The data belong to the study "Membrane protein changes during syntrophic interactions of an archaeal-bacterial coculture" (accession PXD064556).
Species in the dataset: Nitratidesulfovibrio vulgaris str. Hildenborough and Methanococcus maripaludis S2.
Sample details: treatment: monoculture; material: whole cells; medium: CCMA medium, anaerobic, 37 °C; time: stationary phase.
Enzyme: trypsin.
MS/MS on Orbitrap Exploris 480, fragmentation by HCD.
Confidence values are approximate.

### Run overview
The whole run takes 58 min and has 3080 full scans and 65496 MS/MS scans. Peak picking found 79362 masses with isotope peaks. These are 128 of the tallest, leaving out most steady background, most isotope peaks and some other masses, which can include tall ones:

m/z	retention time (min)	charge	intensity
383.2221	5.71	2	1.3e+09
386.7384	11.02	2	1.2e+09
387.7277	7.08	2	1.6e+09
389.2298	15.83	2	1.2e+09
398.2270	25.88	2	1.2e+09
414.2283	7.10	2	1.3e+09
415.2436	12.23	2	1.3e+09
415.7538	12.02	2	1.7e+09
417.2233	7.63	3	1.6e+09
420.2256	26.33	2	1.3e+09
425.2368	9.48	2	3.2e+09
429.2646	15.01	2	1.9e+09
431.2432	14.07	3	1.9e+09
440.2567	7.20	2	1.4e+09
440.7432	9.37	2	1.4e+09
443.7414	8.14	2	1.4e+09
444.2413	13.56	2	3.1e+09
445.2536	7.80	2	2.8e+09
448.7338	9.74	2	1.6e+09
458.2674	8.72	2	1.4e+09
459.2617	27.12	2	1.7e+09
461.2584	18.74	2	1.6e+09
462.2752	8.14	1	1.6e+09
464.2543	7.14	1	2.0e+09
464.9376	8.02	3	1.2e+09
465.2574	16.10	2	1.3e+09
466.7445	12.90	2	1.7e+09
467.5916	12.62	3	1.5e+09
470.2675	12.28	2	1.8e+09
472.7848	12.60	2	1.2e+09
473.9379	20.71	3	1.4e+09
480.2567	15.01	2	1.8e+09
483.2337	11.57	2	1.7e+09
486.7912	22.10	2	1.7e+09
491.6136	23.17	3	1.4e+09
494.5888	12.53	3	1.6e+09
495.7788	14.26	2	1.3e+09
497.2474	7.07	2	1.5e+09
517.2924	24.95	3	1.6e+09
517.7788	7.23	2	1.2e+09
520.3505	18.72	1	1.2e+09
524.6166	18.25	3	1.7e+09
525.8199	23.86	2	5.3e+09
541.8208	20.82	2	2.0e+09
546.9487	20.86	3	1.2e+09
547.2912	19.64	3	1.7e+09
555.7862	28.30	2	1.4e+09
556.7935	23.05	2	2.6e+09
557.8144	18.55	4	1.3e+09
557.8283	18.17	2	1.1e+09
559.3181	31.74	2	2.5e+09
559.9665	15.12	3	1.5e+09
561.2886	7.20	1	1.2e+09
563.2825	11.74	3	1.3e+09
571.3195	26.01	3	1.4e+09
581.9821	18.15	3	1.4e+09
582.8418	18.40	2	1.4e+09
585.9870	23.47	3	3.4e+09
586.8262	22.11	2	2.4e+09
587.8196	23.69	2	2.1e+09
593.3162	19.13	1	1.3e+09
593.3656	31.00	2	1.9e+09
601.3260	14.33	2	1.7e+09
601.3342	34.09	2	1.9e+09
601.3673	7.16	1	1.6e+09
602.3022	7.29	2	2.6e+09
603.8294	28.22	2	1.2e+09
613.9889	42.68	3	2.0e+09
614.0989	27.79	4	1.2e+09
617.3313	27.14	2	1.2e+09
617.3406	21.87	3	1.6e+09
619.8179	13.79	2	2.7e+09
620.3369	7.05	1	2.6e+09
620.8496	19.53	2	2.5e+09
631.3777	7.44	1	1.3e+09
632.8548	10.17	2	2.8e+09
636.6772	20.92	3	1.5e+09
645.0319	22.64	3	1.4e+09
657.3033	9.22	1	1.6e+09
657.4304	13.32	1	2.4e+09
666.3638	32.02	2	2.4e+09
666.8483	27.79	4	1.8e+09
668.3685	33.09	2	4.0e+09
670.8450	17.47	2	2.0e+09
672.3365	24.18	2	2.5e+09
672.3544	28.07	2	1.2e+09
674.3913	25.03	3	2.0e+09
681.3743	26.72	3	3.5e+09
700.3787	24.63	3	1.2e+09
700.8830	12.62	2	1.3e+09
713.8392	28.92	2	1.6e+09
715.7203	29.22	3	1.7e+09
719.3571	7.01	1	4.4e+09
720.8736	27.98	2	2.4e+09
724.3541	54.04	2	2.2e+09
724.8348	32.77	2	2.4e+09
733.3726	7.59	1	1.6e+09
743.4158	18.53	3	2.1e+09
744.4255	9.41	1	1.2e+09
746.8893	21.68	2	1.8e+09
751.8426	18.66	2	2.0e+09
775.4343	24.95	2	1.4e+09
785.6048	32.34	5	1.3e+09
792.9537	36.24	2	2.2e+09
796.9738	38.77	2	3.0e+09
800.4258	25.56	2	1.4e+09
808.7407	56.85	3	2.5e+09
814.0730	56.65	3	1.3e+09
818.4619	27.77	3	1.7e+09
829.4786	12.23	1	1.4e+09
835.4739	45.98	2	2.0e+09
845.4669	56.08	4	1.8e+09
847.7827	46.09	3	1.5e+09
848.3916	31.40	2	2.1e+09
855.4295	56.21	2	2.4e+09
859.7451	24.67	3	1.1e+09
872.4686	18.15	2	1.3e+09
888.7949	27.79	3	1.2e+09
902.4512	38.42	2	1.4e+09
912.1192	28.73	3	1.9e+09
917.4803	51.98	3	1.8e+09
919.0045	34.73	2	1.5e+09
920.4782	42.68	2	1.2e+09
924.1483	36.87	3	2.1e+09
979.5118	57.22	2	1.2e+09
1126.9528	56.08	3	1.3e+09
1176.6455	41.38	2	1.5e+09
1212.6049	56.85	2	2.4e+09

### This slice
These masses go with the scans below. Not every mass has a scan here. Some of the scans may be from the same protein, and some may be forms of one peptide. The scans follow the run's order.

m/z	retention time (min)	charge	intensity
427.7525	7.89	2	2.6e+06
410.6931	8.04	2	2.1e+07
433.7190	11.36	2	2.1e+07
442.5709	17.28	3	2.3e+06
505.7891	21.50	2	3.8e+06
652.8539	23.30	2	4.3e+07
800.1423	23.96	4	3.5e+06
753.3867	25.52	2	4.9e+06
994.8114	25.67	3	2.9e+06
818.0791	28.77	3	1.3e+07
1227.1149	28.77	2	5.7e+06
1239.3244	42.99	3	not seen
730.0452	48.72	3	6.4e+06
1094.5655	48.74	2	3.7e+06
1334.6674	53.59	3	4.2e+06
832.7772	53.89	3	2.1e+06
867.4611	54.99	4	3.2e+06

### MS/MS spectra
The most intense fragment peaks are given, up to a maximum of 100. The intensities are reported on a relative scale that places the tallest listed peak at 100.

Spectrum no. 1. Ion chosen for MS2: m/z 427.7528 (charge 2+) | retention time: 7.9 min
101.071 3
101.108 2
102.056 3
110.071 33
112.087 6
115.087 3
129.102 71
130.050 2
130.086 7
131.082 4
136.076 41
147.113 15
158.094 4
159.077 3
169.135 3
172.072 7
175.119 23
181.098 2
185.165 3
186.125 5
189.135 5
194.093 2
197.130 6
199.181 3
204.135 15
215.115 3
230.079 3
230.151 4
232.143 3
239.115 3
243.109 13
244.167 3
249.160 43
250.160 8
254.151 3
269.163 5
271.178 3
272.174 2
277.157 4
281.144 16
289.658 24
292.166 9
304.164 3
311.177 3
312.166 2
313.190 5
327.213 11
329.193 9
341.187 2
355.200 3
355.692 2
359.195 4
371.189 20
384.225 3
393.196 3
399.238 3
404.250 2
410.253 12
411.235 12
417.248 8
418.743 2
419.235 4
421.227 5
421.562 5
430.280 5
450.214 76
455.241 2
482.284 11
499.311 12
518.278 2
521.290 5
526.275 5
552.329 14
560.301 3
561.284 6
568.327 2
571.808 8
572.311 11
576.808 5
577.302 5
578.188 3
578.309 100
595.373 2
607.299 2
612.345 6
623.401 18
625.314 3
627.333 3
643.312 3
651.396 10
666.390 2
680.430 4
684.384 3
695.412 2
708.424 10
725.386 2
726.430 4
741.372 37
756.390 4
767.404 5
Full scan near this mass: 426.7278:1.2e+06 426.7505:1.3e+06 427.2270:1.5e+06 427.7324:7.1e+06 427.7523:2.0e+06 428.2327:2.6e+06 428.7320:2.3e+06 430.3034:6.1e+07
Ions assigned: no ion series assigned
Likeliest peptide: not identified

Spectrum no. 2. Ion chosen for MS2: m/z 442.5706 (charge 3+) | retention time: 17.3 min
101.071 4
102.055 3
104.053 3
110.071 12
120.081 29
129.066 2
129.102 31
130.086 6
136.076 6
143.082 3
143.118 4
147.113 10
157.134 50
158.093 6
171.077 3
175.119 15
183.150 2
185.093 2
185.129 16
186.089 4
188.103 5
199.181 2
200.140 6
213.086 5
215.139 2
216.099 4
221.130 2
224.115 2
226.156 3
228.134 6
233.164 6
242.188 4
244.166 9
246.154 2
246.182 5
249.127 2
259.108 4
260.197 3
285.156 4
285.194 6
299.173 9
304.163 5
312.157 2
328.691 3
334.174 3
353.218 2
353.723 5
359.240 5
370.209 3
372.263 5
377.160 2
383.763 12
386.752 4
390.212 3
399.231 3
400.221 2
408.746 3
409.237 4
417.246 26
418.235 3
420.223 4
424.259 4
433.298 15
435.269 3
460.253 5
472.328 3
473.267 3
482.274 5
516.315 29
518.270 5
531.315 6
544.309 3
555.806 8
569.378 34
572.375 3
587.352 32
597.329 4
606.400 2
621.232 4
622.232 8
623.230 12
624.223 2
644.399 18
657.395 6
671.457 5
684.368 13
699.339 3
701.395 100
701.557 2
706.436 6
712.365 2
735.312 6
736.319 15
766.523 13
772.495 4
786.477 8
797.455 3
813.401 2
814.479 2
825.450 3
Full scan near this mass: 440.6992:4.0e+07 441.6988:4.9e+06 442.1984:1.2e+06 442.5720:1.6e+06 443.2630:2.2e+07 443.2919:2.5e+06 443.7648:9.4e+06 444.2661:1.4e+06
Ions assigned:
175.119  y1+ +R
246.154  y2+ +A
359.240  y3+ +I
472.328  y4+ +L
569.378  y5+ +P
285.194  y5++
706.436  y6+ +H
353.723  y6++
482.274  y8++ +EQ
555.806  y9++ +F
216.099  b2+ +NT
158.093  y1-NH3+
409.237  y7-NH3++
473.267  y8-H2O++
597.329  y10-H2O++
188.103  a2+
101.071  immonium Q
102.055  immonium E
110.071  immonium H
120.081  immonium F
Likeliest peptide: NTFEQHPLIAR
Conf.: 0.99
Also possible: none close

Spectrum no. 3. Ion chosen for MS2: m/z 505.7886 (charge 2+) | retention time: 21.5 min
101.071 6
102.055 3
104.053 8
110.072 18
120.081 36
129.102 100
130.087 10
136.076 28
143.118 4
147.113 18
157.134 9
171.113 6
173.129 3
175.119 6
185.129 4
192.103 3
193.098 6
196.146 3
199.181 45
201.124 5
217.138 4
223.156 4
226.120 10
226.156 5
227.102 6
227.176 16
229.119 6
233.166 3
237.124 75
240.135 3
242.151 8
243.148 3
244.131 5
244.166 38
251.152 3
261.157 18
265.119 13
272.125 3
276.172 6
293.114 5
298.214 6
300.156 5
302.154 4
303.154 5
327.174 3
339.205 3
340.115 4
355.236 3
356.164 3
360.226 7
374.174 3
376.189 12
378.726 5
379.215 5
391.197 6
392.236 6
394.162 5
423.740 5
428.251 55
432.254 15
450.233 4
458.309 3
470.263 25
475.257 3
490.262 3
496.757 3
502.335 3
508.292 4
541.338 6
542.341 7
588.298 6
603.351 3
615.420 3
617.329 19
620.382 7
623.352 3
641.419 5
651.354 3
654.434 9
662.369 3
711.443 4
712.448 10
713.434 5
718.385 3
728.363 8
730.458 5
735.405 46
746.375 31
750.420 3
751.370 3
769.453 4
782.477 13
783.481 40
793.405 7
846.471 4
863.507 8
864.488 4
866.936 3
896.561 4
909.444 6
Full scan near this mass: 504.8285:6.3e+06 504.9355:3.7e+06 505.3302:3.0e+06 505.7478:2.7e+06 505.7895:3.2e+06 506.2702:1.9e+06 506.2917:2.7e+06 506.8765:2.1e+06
Ions assigned:
147.113  y1+ +K
261.157  y2+ +N
360.226  y3+ +V
620.382  y5+ +LF
735.405  y6+ +D
863.507  y7+ +K
432.254  y7++
276.172  b2+ +FK
391.197  b3+ +D
651.354  b5+ +LF
750.420  b6+ +V
129.102  y1-H2O+
130.087  y1-NH3+
243.148  y2-H2O+
244.131  y2-NH3+
490.262  y4-NH3+
603.351  y5-NH3+
718.385  y6-NH3+
846.471  y7-NH3+
423.740  y7-NH3++
374.174  b3-NH3+
120.081  immonium F
Likeliest peptide: FKDLFVNK
Conf.: 0.99
Also possible: none close
Further peaks fit a co-eluting peptide: TYEFPEPK (2+), giving y2+ 244.166, b2+ 265.119, b3+ 394.162, y4+ 470.263, y5+ 617.329, y6+ 746.375, y7+ 909.444

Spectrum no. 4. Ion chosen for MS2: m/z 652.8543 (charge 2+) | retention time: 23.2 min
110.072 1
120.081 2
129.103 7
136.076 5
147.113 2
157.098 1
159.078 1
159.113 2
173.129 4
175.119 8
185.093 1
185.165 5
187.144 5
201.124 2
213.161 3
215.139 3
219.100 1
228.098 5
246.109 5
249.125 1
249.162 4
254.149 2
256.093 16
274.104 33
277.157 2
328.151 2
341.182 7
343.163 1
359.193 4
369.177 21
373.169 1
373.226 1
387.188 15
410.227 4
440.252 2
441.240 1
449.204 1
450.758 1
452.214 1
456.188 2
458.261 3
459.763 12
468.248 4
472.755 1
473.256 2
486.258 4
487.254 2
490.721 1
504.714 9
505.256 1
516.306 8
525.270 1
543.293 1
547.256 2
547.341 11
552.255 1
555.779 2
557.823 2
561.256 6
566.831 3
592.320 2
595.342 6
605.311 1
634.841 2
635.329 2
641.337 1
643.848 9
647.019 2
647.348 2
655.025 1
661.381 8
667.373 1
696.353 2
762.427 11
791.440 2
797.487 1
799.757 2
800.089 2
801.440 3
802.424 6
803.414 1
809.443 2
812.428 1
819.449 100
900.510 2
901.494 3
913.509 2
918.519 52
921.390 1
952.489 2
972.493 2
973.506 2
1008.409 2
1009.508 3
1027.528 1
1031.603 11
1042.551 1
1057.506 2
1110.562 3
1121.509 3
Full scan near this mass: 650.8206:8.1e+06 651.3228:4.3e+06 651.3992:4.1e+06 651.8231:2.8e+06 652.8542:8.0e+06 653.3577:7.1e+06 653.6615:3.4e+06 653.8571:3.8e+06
Ions assigned:
175.119  y1+ +R
547.341  y4+ +PFK
661.381  y5+ +N
762.427  y6+ +T
819.449  y7+ +G
410.227  y7++
918.519  y8+ +V
459.763  y8++
1031.603  y9+ +L
516.306  y9++
566.831  y10++ +T
595.342  y11++ +G
274.104  b3+ +DGT
387.188  b4+ +L
486.258  b5+ +V
801.440  y7-H2O+
802.424  y7-NH3+
900.510  y8-H2O+
901.494  y8-NH3+
450.758  y8-H2O++
557.823  y10-H2O++
256.093  b3-H2O+
369.177  b4-H2O+
468.248  b5-H2O+
525.270  b6-H2O+
246.109  a3+
359.193  a4+
458.261  a5+
643.848  p-H2O++
129.103  int(VG-CO)
157.098  int(VG)
159.078  int(GT)
185.165  int(LV-CO)
187.144  int(TL-CO)
213.161  int(LV)
215.139  int(TL)
373.226  int(PFK)
120.081  immonium F
Likeliest peptide: DGTLVGTNPFKR
Conf.: 0.99
Also possible: none close
Further peaks fit a co-eluting peptide: EFNTVSAVTGPVDHVSNGK (3+), giving y1+ 147.113, y6+ 641.337, y9+ 952.489, y10+ 1009.508, y11+ 1110.562

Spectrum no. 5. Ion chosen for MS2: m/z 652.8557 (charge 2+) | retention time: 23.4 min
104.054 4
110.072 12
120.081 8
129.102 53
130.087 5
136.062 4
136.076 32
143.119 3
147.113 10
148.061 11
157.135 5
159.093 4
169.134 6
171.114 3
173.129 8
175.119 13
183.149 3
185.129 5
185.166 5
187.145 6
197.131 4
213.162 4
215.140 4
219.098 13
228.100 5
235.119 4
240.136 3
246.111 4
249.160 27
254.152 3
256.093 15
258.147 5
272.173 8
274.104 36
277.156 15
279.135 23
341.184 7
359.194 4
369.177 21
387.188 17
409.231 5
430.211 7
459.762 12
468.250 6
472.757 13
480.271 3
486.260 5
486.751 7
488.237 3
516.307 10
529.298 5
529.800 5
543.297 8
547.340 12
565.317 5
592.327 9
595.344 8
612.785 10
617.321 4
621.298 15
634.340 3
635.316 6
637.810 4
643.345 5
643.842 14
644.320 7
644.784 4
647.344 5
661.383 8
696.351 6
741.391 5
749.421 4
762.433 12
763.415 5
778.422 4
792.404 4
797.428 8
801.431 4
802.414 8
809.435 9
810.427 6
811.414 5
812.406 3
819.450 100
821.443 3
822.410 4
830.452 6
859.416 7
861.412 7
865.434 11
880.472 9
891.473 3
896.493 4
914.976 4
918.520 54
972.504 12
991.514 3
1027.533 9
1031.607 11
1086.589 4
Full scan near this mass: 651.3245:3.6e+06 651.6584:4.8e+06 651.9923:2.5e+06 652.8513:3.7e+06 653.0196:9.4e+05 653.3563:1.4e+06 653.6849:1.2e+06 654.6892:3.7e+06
The same precursor as scan 4 and at about the same time. Recurring here: scan 4's y5+, y6+, y7+, y8+, y8++, y9+, y9++ and y11++.
Ions assigned:
175.119  y1+ +R
547.340  y4+ +PFK
661.383  y5+ +N
762.433  y6+ +T
819.450  y7+ +G
918.520  y8+ +V
459.762  y8++
1031.607  y9+ +L
516.307  y9++
595.344  y11++ +GT
274.104  b3+ +DGT
387.188  b4+ +L
486.260  b5+ +V
644.320  b7+ +GT
801.431  y7-H2O+
802.414  y7-NH3+
256.093  b3-H2O+
369.177  b4-H2O+
468.250  b5-H2O+
246.111  a3+
359.194  a4+
643.842  p-H2O++
240.136  int(VGT-H2O)
258.147  int(VGT)
120.081  immonium F
Likeliest peptide: DGTLVGTNPFKR
Conf.: 0.99
Also possible: none close

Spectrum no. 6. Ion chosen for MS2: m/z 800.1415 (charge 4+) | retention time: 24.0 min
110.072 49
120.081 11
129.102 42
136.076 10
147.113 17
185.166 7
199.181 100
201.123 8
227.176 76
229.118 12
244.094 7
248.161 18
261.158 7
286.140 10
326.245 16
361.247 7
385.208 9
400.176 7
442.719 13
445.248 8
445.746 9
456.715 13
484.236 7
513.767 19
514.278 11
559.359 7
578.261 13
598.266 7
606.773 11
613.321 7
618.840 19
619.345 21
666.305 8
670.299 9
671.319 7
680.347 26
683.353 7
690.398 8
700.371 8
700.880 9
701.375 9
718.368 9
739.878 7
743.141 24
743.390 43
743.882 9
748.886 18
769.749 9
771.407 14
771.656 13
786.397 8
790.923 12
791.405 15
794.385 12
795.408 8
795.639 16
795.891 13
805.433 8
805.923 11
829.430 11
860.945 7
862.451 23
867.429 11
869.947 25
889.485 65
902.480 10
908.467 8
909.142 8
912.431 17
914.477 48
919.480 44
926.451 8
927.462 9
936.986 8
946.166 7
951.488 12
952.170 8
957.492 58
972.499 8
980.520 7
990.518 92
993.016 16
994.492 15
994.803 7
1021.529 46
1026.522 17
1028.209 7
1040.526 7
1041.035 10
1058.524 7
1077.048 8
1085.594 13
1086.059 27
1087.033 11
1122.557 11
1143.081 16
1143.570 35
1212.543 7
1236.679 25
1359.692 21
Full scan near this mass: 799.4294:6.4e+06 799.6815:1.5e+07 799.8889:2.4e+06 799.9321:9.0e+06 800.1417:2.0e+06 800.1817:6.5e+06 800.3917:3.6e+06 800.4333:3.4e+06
Ions assigned:
147.113  y1+ +K
261.158  y2+ +N
559.359  y5+ +GIK
805.923  y14++
1143.570  y20++
994.803  y26+++
484.236  b4+
670.299  b6+ +AD
400.176  b7++ +E
912.431  b8+ +I
456.715  b8++
578.261  b10++ +NE
1212.543  b11+ +G
606.773  b11++
129.102  y1-H2O+
598.266  b11-NH3++
795.639  p-H2O++++
795.891  p-NH3++++
110.072  immonium H
120.081  immonium F
Likeliest peptide: SKHMADEINEGFVEIHPEDAKNM[+15.9949]GIKNK
Conf.: 0.90
Also possible: none close
Further peaks fit a co-eluting peptide: IIVEGVVNKKQDGNETAYPIHPSNVMITK (4+), giving b2+ 227.176, y2+ 248.161, b3+ 326.245, y3+ 361.247, y8+ 889.485, y11+ 1236.679

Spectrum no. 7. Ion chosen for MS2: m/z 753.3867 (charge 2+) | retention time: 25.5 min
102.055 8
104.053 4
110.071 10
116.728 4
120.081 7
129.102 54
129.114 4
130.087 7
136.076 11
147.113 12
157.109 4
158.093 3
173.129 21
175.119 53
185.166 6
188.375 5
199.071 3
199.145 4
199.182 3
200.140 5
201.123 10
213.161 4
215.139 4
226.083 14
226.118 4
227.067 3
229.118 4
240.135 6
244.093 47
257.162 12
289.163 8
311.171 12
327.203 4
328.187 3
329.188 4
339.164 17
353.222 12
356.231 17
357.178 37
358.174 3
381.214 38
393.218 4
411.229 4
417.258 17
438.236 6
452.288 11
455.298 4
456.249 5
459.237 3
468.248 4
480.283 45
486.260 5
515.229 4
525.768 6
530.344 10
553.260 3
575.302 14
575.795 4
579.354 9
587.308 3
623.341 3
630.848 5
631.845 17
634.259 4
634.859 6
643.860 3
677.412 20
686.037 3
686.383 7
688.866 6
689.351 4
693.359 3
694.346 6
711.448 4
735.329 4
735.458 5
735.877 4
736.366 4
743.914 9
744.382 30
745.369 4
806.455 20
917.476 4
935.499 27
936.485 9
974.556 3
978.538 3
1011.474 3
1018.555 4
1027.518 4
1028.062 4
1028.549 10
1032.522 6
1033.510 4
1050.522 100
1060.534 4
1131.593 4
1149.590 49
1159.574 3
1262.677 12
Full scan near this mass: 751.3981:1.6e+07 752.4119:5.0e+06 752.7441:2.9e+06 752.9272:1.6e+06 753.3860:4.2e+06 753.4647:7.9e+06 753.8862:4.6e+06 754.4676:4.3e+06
Ions assigned:
175.119  y1+ +R
289.163  y2+ +N
417.258  y3+ +K
530.344  y4+ +I
677.412  y5+ +F
806.455  y6+ +E
935.499  y7+ +E
468.248  y7++
1050.522  y8+ +D
525.768  y8++
1149.590  y9+ +V
575.302  y9++
1262.677  y10+ +L
631.845  y10++
688.866  y11++ +N
244.093  b2+ +EN
357.178  b3+ +L
456.249  b4+ +V
157.109  y1-H2O+
158.093  y1-NH3+
917.476  y7-H2O+
1032.522  y8-H2O+
1033.510  y8-NH3+
1131.593  y9-H2O+
226.083  b2-H2O+
227.067  b2-NH3+
339.164  b3-H2O+
438.236  b4-H2O+
553.260  b5-H2O+
102.055  a1+
329.188  a3+
744.382  p-H2O++
185.166  int(LV-CO)
213.161  int(LV)
327.203  int(NLV)
328.187  int(LVD)
356.231  int(IKN)
120.081  immonium F
129.114  immonium R
Likeliest peptide: ENLVDEEFIKNR
Conf.: 0.99
Also possible: none close

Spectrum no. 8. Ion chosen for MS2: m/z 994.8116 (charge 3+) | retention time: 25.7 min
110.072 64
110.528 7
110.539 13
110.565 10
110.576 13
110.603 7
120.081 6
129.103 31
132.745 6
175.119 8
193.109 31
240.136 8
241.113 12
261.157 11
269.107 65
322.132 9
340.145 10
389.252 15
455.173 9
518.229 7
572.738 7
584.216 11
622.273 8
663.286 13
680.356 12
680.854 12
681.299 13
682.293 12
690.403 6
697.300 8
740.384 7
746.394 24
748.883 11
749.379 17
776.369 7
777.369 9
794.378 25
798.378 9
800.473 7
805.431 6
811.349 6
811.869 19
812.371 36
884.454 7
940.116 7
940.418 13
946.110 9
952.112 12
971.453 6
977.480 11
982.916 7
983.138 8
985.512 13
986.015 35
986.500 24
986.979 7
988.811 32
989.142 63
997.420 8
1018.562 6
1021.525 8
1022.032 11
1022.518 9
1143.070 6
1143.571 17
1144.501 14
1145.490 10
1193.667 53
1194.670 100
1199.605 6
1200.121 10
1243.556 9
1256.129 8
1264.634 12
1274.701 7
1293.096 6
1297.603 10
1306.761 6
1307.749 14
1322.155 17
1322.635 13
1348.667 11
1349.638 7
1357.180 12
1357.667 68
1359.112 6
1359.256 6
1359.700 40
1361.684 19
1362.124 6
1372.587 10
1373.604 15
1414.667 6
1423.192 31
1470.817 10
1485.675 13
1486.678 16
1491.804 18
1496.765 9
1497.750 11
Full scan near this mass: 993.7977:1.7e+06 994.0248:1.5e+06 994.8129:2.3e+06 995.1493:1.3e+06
Against scan 6, this peptide measures about 215.12 Da lighter. Shared peaks include scan 6's y2+ and y20++. Moved by the same mass: scan 6's b4+ to 269.107 (b2+ here), b6+ to 455.173 (b4+ here), b8+ to 697.300 (b6+ here), b11+ to 997.420 (b9+ here).
Ions assigned:
261.157  y2+ +NK
389.252  y3+ +K
680.854  y12++
1497.750  y13+ +H
749.379  y13++
1022.032  y18++
1143.571  y20++ +NE
1200.121  y21++ +I
1264.634  y22++ +E
1322.155  y23++ +D
1357.667  y24++ +A
1423.192  y25++ +M
269.107  b2+ +HM
340.145  b3+ +A
455.173  b4+ +D
584.216  b5+ +E
697.300  b6+ +I
811.349  b7+ +N
997.420  b9+ +EG
1144.501  b10+ +F
572.738  b10++
1243.556  b11+ +V
622.273  b11++
1372.587  b12+ +E
1485.675  b13+ +I
811.869  b14++ +H
1297.603  b23++
129.103  y1-H2O+
740.384  y13-H2O++
1256.129  y22-NH3++
1348.667  y24-H2O++
1414.667  y25-NH3++
322.132  b3-H2O+
241.113  a2+
988.811  p-H2O+++
989.142  p-NH3+++
110.072  immonium H
120.081  immonium F
812.371  b14++ isotope
1486.678  b13+ isotope
Likeliest peptide: HMADEINEGFVEIHPEDAKNM[+15.9949]GIKNK
Conf.: 0.99
Also possible: none close
Further peaks fit a co-eluting peptide: EMEKYIPIVASAHETIR (2+), giving y1+ 175.119, b4+ 518.229, b5+ 681.299, b6+ 794.378, y11+ 1193.667, y12+ 1306.761

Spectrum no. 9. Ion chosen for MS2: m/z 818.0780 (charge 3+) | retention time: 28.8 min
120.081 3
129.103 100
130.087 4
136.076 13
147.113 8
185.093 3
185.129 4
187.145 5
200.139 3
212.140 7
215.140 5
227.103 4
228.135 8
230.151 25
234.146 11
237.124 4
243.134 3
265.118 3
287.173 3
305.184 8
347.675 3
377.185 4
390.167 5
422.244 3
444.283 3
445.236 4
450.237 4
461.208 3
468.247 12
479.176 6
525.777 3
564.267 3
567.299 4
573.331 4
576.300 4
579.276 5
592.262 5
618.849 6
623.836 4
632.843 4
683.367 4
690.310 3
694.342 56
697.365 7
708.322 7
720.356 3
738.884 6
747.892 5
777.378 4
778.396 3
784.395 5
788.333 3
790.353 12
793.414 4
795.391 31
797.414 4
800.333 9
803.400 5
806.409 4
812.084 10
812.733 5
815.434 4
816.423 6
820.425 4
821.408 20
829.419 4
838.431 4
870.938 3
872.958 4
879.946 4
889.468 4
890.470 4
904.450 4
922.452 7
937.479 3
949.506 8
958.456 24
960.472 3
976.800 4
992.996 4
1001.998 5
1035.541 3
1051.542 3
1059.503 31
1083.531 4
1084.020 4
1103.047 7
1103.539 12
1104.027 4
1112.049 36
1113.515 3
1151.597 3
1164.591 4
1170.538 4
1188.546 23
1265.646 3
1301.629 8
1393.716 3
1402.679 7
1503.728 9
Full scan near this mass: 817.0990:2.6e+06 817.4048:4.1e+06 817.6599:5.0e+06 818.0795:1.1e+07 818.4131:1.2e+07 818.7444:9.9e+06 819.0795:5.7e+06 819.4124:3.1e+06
Ions assigned:
147.113  y1+ +K
234.146  y2+ +S
305.184  y3+ +A
468.247  y4+ +Y
694.342  y6+ +PE
347.675  y6++
795.391  y7+ +T
958.456  y8+ +Y
1059.503  y9+ +T
1188.546  y10+ +E
1301.629  y11+ +L
1402.679  y12+ +T
1503.728  y13+ +T
872.958  y15++ +LK
937.479  y16++ +E
1001.998  y17++ +E
1083.531  y18++ +Y
1112.049  y19++ +G
784.395  y20+++ +K
230.151  b2+ +TK
287.173  b3+ +G
450.237  b4+ +Y
579.276  b5+ +E
708.322  b6+ +E
821.408  b7+ +L
949.506  b8+ +K
525.777  b9++ +T
1151.597  b10+ +T
576.300  b10++
632.843  b11++ +L
1393.716  b12+ +E
697.365  b12++
747.892  b13++ +T
829.419  b14++ +Y
879.946  b15++ +T
992.996  b17++ +PE
129.103  y1-H2O+
130.087  y1-NH3+
777.378  y7-H2O+
1170.538  y10-H2O+
1103.047  y19-H2O++
1103.539  y19-NH3++
212.140  b2-H2O+
690.310  b6-H2O+
803.400  b7-H2O+
567.299  b10-H2O++
623.836  b11-H2O++
738.884  b13-H2O++
820.425  b14-H2O++
870.938  b15-H2O++
422.244  a4+
793.414  a7+
187.145  int(TL-CO)
215.140  int(TL)
227.103  int(PE)
237.124  int(TY-CO)
243.134  int(EL)
265.118  int(TY)
390.167  int(PEY)
444.283  int(LKTT)
461.208  int(PEYA)
479.176  int(GYEE)
136.076  immonium Y
Likeliest peptide: TKGYEELKTTLETYTPEYASK
Conf.: 0.99
Also possible: none close

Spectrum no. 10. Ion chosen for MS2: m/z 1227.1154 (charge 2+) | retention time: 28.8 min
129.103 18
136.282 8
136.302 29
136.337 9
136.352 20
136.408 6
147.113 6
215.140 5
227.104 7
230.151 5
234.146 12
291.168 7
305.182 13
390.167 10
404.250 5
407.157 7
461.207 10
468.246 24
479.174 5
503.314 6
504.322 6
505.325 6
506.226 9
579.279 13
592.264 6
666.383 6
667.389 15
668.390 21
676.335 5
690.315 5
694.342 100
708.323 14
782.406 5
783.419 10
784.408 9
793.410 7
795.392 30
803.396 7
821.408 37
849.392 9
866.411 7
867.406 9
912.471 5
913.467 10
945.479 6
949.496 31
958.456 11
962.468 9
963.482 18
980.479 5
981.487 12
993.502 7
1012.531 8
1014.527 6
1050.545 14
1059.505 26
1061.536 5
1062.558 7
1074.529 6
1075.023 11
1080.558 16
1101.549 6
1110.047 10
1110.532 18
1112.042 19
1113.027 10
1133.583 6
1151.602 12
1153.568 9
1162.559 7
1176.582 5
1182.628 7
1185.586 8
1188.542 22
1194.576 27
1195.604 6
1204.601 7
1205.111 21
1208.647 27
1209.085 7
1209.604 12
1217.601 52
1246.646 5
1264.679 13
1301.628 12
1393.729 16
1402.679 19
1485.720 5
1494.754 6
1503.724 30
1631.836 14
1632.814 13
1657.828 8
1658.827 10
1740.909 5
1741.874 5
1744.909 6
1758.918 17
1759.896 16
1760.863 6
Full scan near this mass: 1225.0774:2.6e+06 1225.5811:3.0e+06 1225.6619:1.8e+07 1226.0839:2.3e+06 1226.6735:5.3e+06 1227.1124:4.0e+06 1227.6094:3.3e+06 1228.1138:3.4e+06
Ions assigned:
147.113  y1+ +K
234.146  y2+ +S
305.182  y3+ +A
468.246  y4+ +Y
694.342  y6+ +PE
795.392  y7+ +T
958.456  y8+ +Y
1059.505  y9+ +T
1188.542  y10+ +E
1301.628  y11+ +L
1402.679  y12+ +T
1503.724  y13+ +T
1631.836  y14+ +K
1744.909  y15+ +L
1112.042  y19++
230.151  b2+ +TK
579.279  b5+ +GYE
708.323  b6+ +E
821.408  b7+ +L
949.496  b8+ +K
1050.545  b9+ +T
1151.602  b10+ +T
1264.679  b11+ +L
1393.729  b12+ +E
1657.828  b14+ +TY
1074.529  b18++
1110.047  b19++ +A
1153.568  b20++ +S
129.103  y1-H2O+
676.335  y6-H2O+
1485.720  y13-H2O+
1075.023  y18-NH3++
690.315  b6-H2O+
803.396  b7-H2O+
1133.583  b10-H2O+
1741.874  b15-NH3+
793.410  a7+
1217.601  p-H2O++
215.140  int(TL)
227.104  int(PE)
390.167  int(PEY)
461.207  int(PEYA)
1658.827  b14+ isotope
Likeliest peptide: TKGYEELKTTLETYTPEYASK via the M+1 peak
Conf.: 0.99
Also possible: none close

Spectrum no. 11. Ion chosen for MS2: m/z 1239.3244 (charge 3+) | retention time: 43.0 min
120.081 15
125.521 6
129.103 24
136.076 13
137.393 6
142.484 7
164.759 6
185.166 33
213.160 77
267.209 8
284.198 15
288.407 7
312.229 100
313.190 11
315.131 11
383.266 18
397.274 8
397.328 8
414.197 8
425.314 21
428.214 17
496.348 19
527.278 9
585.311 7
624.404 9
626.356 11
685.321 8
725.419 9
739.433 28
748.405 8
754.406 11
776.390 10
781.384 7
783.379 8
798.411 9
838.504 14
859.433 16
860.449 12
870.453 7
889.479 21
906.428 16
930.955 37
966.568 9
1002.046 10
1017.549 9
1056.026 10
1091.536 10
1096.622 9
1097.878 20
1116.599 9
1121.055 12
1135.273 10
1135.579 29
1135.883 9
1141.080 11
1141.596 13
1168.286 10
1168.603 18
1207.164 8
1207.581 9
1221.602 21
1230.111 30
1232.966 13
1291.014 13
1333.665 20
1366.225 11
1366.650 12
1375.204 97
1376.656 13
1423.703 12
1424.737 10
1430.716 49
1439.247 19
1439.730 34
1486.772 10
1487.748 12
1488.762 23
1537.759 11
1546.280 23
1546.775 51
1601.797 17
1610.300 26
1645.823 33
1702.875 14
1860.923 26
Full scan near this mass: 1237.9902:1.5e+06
Ions assigned: no ion series assigned
Likeliest peptide: none found

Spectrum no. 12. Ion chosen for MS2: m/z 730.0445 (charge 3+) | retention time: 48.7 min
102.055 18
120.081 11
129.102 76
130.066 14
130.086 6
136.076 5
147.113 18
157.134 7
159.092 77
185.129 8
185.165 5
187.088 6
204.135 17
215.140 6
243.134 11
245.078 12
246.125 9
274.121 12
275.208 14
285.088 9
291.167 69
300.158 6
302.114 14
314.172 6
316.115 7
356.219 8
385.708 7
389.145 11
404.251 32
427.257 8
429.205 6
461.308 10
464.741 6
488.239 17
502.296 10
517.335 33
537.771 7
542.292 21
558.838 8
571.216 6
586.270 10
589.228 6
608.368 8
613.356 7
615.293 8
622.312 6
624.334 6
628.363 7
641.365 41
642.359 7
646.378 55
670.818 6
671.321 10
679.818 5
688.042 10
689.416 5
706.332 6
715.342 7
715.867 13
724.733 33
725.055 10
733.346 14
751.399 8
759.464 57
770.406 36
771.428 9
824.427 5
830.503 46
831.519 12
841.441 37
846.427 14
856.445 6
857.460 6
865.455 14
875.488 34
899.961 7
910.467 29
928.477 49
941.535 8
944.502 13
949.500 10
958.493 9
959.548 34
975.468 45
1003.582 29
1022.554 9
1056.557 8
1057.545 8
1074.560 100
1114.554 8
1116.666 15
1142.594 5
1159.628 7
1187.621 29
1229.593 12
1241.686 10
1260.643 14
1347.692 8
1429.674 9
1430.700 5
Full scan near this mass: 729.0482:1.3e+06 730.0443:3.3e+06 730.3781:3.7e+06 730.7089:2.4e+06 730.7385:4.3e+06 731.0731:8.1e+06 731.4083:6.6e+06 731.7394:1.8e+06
Ions assigned:
147.113  y1+ +K
204.135  y2+ +G
291.167  y3+ +S
404.251  y4+ +I
517.335  y5+ +L
646.378  y6+ +E
759.464  y7+ +L
830.503  y8+ +A
959.548  y9+ +E
1074.560  y10+ +D
1260.643  y11+ +W
1347.692  y12+ +S
429.205  b4+
542.292  b5+ +L
641.365  b6+ +V
770.406  b7+ +E
385.708  b7++
841.441  b8+ +A
928.477  b9+ +S
464.741  b9++
1114.554  b10+ +W
1229.593  b11+ +D
615.293  b11++
679.818  b12++ +E
1429.674  b13+ +A
715.342  b13++
949.500  b17++
129.102  y1-H2O+
130.086  y1-NH3+
628.363  y6-H2O+
941.535  y9-H2O+
1056.557  y10-H2O+
1057.545  y10-NH3+
622.312  y11-NH3++
624.334  b6-NH3+
824.427  b8-NH3+
910.467  b9-H2O+
670.818  b12-H2O++
706.332  b13-H2O++
157.134  int(AL-CO)
185.129  int(AL)
215.140  int(EL-CO)
243.134  int(EL)
245.078  int(DE)
246.125  int(SW-CO)
274.121  int(SW)
300.158  int(GEL)
302.114  int(WD)
314.172  int(EAL)
316.115  int(DEA)
356.219  int(LEL)
389.145  int(SWD)
427.257  int(ALEL)
102.055  immonium E
159.092  immonium W
671.321  b12-H2O++ isotope
Likeliest peptide: KNGELVEASWDEALELISGK
Conf.: 0.85
Also possible: KNGELVEASWDEAIELISGK, probability 0.15
These differ only by I and L, which have the same mass.
Further peaks fit a co-eluting peptide: QRWDFIEVLKDALDSVKK (3+), giving y2+ 275.208, y4+ 461.308, b4+ 586.270, y6+ 689.416, b5+ 733.346, b6+ 846.427, y8+ 875.488, b7+ 975.468, y9+ 1003.582, y10+ 1116.666, b9+ 1187.621

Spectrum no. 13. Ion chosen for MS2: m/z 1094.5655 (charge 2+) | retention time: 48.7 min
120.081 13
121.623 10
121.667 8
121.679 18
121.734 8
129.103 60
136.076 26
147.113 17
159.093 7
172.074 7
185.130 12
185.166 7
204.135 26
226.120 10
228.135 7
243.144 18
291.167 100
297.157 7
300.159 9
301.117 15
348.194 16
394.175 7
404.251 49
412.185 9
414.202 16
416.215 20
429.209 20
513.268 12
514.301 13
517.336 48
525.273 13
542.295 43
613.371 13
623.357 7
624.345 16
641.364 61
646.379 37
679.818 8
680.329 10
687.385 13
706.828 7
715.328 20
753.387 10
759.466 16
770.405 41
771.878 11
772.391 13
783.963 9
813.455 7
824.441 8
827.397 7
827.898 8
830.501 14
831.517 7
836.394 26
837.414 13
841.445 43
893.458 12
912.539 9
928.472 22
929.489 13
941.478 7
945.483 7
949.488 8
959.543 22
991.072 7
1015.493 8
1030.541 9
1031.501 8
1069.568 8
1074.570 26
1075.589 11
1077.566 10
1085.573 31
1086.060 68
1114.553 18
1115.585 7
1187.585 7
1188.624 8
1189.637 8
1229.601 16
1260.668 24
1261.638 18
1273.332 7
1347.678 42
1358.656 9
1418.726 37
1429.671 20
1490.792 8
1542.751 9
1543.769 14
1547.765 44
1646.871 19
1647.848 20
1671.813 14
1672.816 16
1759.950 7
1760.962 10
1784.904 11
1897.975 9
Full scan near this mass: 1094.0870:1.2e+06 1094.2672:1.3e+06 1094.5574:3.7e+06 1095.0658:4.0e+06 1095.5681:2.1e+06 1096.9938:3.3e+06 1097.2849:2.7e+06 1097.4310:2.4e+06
Same neutral mass as scan 12, in a different charge state and at about the same time. Shared peaks include that scan's y5+, y6+, y7+, y8+, y9+, y10+, y11+ and y12+.
Ions assigned:
147.113  y1+ +K
204.135  y2+ +G
291.167  y3+ +S
404.251  y4+ +I
517.336  y5+ +L
646.379  y6+ +E
759.466  y7+ +L
830.501  y8+ +A
959.543  y9+ +E
1074.570  y10+ +D
1260.668  y11+ +W
1347.678  y12+ +S
1418.726  y13+ +A
1547.765  y14+ +E
243.144  b2+ +KN
429.209  b4+ +GE
542.295  b5+ +L
641.364  b6+ +V
770.405  b7+ +E
841.445  b8+ +A
928.472  b9+ +S
1114.553  b10+ +W
1229.601  b11+ +D
679.818  b12++ +E
1429.671  b13+ +A
715.328  b13++
1542.751  b14+ +L
771.878  b14++
1671.813  b15+ +E
836.394  b15++
1784.904  b16+ +L
1897.975  b17+ +I
949.488  b17++
129.103  y1-H2O+
226.120  b2-NH3+
412.185  b4-NH3+
525.273  b5-NH3+
623.357  b6-H2O+
624.345  b6-NH3+
753.387  b7-NH3+
706.828  b13-NH3++
827.397  b15-H2O++
827.898  b15-NH3++
514.301  a5+
613.371  a6+
813.455  a8+
1085.573  p-H2O++
1086.060  p-NH3++
172.074  int(NG)
185.130  int(AL)
301.117  int(NGE)
414.202  int(NGEL)
159.093  immonium W
1672.816  b15+ isotope
Likeliest peptide: KNGELVEASWDEALELISGK
Conf.: 0.85
Also possible: KNGELVEASWDEAIELISGK, probability 0.15
These differ only by I and L, which have the same mass.

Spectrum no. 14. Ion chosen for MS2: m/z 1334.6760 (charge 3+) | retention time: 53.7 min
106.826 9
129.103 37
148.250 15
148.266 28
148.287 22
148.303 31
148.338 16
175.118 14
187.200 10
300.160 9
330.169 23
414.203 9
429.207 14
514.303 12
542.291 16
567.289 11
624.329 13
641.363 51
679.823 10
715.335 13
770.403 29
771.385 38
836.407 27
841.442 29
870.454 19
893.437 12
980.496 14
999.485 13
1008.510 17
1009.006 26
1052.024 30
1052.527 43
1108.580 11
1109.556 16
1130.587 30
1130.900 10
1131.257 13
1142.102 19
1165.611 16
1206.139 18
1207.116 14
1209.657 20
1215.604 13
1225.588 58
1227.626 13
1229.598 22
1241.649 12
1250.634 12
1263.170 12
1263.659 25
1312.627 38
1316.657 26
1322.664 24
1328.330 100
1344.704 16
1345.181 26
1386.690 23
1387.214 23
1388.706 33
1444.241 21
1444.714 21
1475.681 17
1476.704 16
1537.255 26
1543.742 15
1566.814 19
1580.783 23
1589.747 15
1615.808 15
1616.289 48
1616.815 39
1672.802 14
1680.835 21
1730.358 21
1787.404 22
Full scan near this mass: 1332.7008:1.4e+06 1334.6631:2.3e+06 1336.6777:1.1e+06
Ions assigned:
175.118  y1+ +R
567.289  y5+
771.385  y7+ +GF
870.454  y8+ +V
999.485  y9+ +E
1225.588  y11+ +PE
1312.627  y12+ +S
1475.681  y13+ +Y
980.496  y17++
1009.006  y18++ +G
1052.527  y19++ +S
1165.611  y21++ +LI
1386.690  y25++
1444.241  y26++ +D
1537.255  y27++ +W
1580.783  y28++ +S
1616.289  y29++ +A
1680.835  y30++ +E
1730.358  y31++ +V
429.207  b4+
542.291  b5+ +L
641.363  b6+ +V
770.403  b7+ +E
841.442  b8+ +A
1229.598  b11+ +SWD
679.823  b12++ +E
715.335  b13++ +A
836.407  b15++ +LE
1142.102  b21++
1206.139  b22++ +Q
1263.659  b23++ +N[+0.9840]
1345.181  b24++ +Y
1388.706  b25++ +S
1615.808  b29++
624.329  b6-NH3+
514.303  a5+
1328.330  p-H2O+++
300.160  int(GEL)
414.203  int(NGEL)
Likeliest peptide: KNGELVEASWDEALELISGKLQN[+0.9840]YSPEEVGFFSSAR via the M+1 peak
Conf.: 0.55
Also possible: KNGELVEASWDEALELISGKLQ[+0.9840]NYSPEEVGFFSSAR via the M+1 peak, probability 0.30

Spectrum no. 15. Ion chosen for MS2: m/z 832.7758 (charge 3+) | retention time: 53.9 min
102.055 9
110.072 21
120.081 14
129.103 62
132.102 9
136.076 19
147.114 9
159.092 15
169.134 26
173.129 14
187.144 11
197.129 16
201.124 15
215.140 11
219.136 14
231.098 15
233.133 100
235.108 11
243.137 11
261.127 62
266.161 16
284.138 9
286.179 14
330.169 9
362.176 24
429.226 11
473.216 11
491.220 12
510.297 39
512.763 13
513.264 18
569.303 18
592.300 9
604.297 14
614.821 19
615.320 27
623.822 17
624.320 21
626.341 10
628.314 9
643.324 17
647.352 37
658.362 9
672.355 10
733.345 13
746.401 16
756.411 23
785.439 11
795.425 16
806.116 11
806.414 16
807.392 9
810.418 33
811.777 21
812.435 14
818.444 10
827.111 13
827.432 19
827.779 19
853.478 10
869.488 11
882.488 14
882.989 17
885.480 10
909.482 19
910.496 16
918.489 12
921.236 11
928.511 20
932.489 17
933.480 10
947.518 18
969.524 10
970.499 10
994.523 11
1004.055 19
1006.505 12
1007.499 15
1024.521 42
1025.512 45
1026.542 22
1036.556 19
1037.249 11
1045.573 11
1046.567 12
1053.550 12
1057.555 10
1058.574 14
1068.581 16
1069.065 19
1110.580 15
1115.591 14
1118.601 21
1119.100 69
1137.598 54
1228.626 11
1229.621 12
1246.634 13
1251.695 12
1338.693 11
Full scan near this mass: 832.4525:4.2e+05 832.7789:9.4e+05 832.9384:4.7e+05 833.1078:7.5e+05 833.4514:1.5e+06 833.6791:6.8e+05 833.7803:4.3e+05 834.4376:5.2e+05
Ions assigned: no ion series assigned
Likeliest peptide: unassigned

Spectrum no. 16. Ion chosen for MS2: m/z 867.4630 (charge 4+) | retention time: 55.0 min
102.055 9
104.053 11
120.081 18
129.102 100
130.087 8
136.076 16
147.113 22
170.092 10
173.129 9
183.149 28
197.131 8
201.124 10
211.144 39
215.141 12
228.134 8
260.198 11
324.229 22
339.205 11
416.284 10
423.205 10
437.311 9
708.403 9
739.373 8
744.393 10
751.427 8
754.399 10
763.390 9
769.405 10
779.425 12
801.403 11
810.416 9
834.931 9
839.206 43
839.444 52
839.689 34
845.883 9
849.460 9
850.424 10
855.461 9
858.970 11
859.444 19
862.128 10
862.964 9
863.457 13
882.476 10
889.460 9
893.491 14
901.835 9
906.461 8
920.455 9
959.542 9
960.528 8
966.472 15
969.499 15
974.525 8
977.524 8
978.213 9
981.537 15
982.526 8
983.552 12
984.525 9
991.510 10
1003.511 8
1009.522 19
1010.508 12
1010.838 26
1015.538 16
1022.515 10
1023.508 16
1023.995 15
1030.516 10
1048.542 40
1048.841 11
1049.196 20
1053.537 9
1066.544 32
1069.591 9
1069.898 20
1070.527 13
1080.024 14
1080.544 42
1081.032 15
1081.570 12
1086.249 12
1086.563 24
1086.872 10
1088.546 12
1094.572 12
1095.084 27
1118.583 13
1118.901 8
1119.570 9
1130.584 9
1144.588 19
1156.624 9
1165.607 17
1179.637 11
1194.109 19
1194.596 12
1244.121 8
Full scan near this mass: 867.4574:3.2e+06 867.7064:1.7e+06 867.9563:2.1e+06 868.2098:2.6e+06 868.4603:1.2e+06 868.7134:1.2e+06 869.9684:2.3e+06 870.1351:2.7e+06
Ions assigned: no ion series assigned
Likeliest peptide: unidentified

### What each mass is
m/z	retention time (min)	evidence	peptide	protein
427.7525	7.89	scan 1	not assigned	-
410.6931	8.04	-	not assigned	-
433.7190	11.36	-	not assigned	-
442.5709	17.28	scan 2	NTFEQHPLIAR	fdhA1
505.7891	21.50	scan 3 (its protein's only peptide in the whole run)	FKDLFVNK	Cell wall-binding protein (Q6LZD7) (rests on one peptide)
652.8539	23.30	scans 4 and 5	DGTLVGTNPFKR	fdhA1
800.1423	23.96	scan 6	SKHMADEINEGFVEIHPEDAKNM[+15.9949]GIKNK	a variant or close relative of fdhA1
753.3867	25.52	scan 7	ENLVDEEFIKNR	fdhA1
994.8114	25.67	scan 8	HMADEINEGFVEIHPEDAKNM[+15.9949]GIKNK	a variant or close relative of fdhA1
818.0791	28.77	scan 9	TKGYEELKTTLETYTPEYASK	fdhA1
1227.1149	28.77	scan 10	TKGYEELKTTLETYTPEYASK via the M+1 peak	fdhA1
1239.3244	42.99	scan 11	not assigned	-
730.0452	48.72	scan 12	KNGELVEASWDEALELISGK	fdhA1
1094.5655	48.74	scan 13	KNGELVEASWDEALELISGK	fdhA1
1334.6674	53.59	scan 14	KNGELVEASWDEALELISGKLQN[+0.9840]YSPEEVGFFSSAR via the M+1 peak (uncertain)	fdhA1
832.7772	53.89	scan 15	not assigned	-
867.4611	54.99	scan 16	not assigned	-

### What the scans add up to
- Scans 2, 4, 5, 6, 7, 8, 9, 10, 12, 13 and 14: 8 peptides of F420-dependent formate dehydrogenase 1 subunit alpha (fdhA1, Q6LXQ1) or of its close relatives.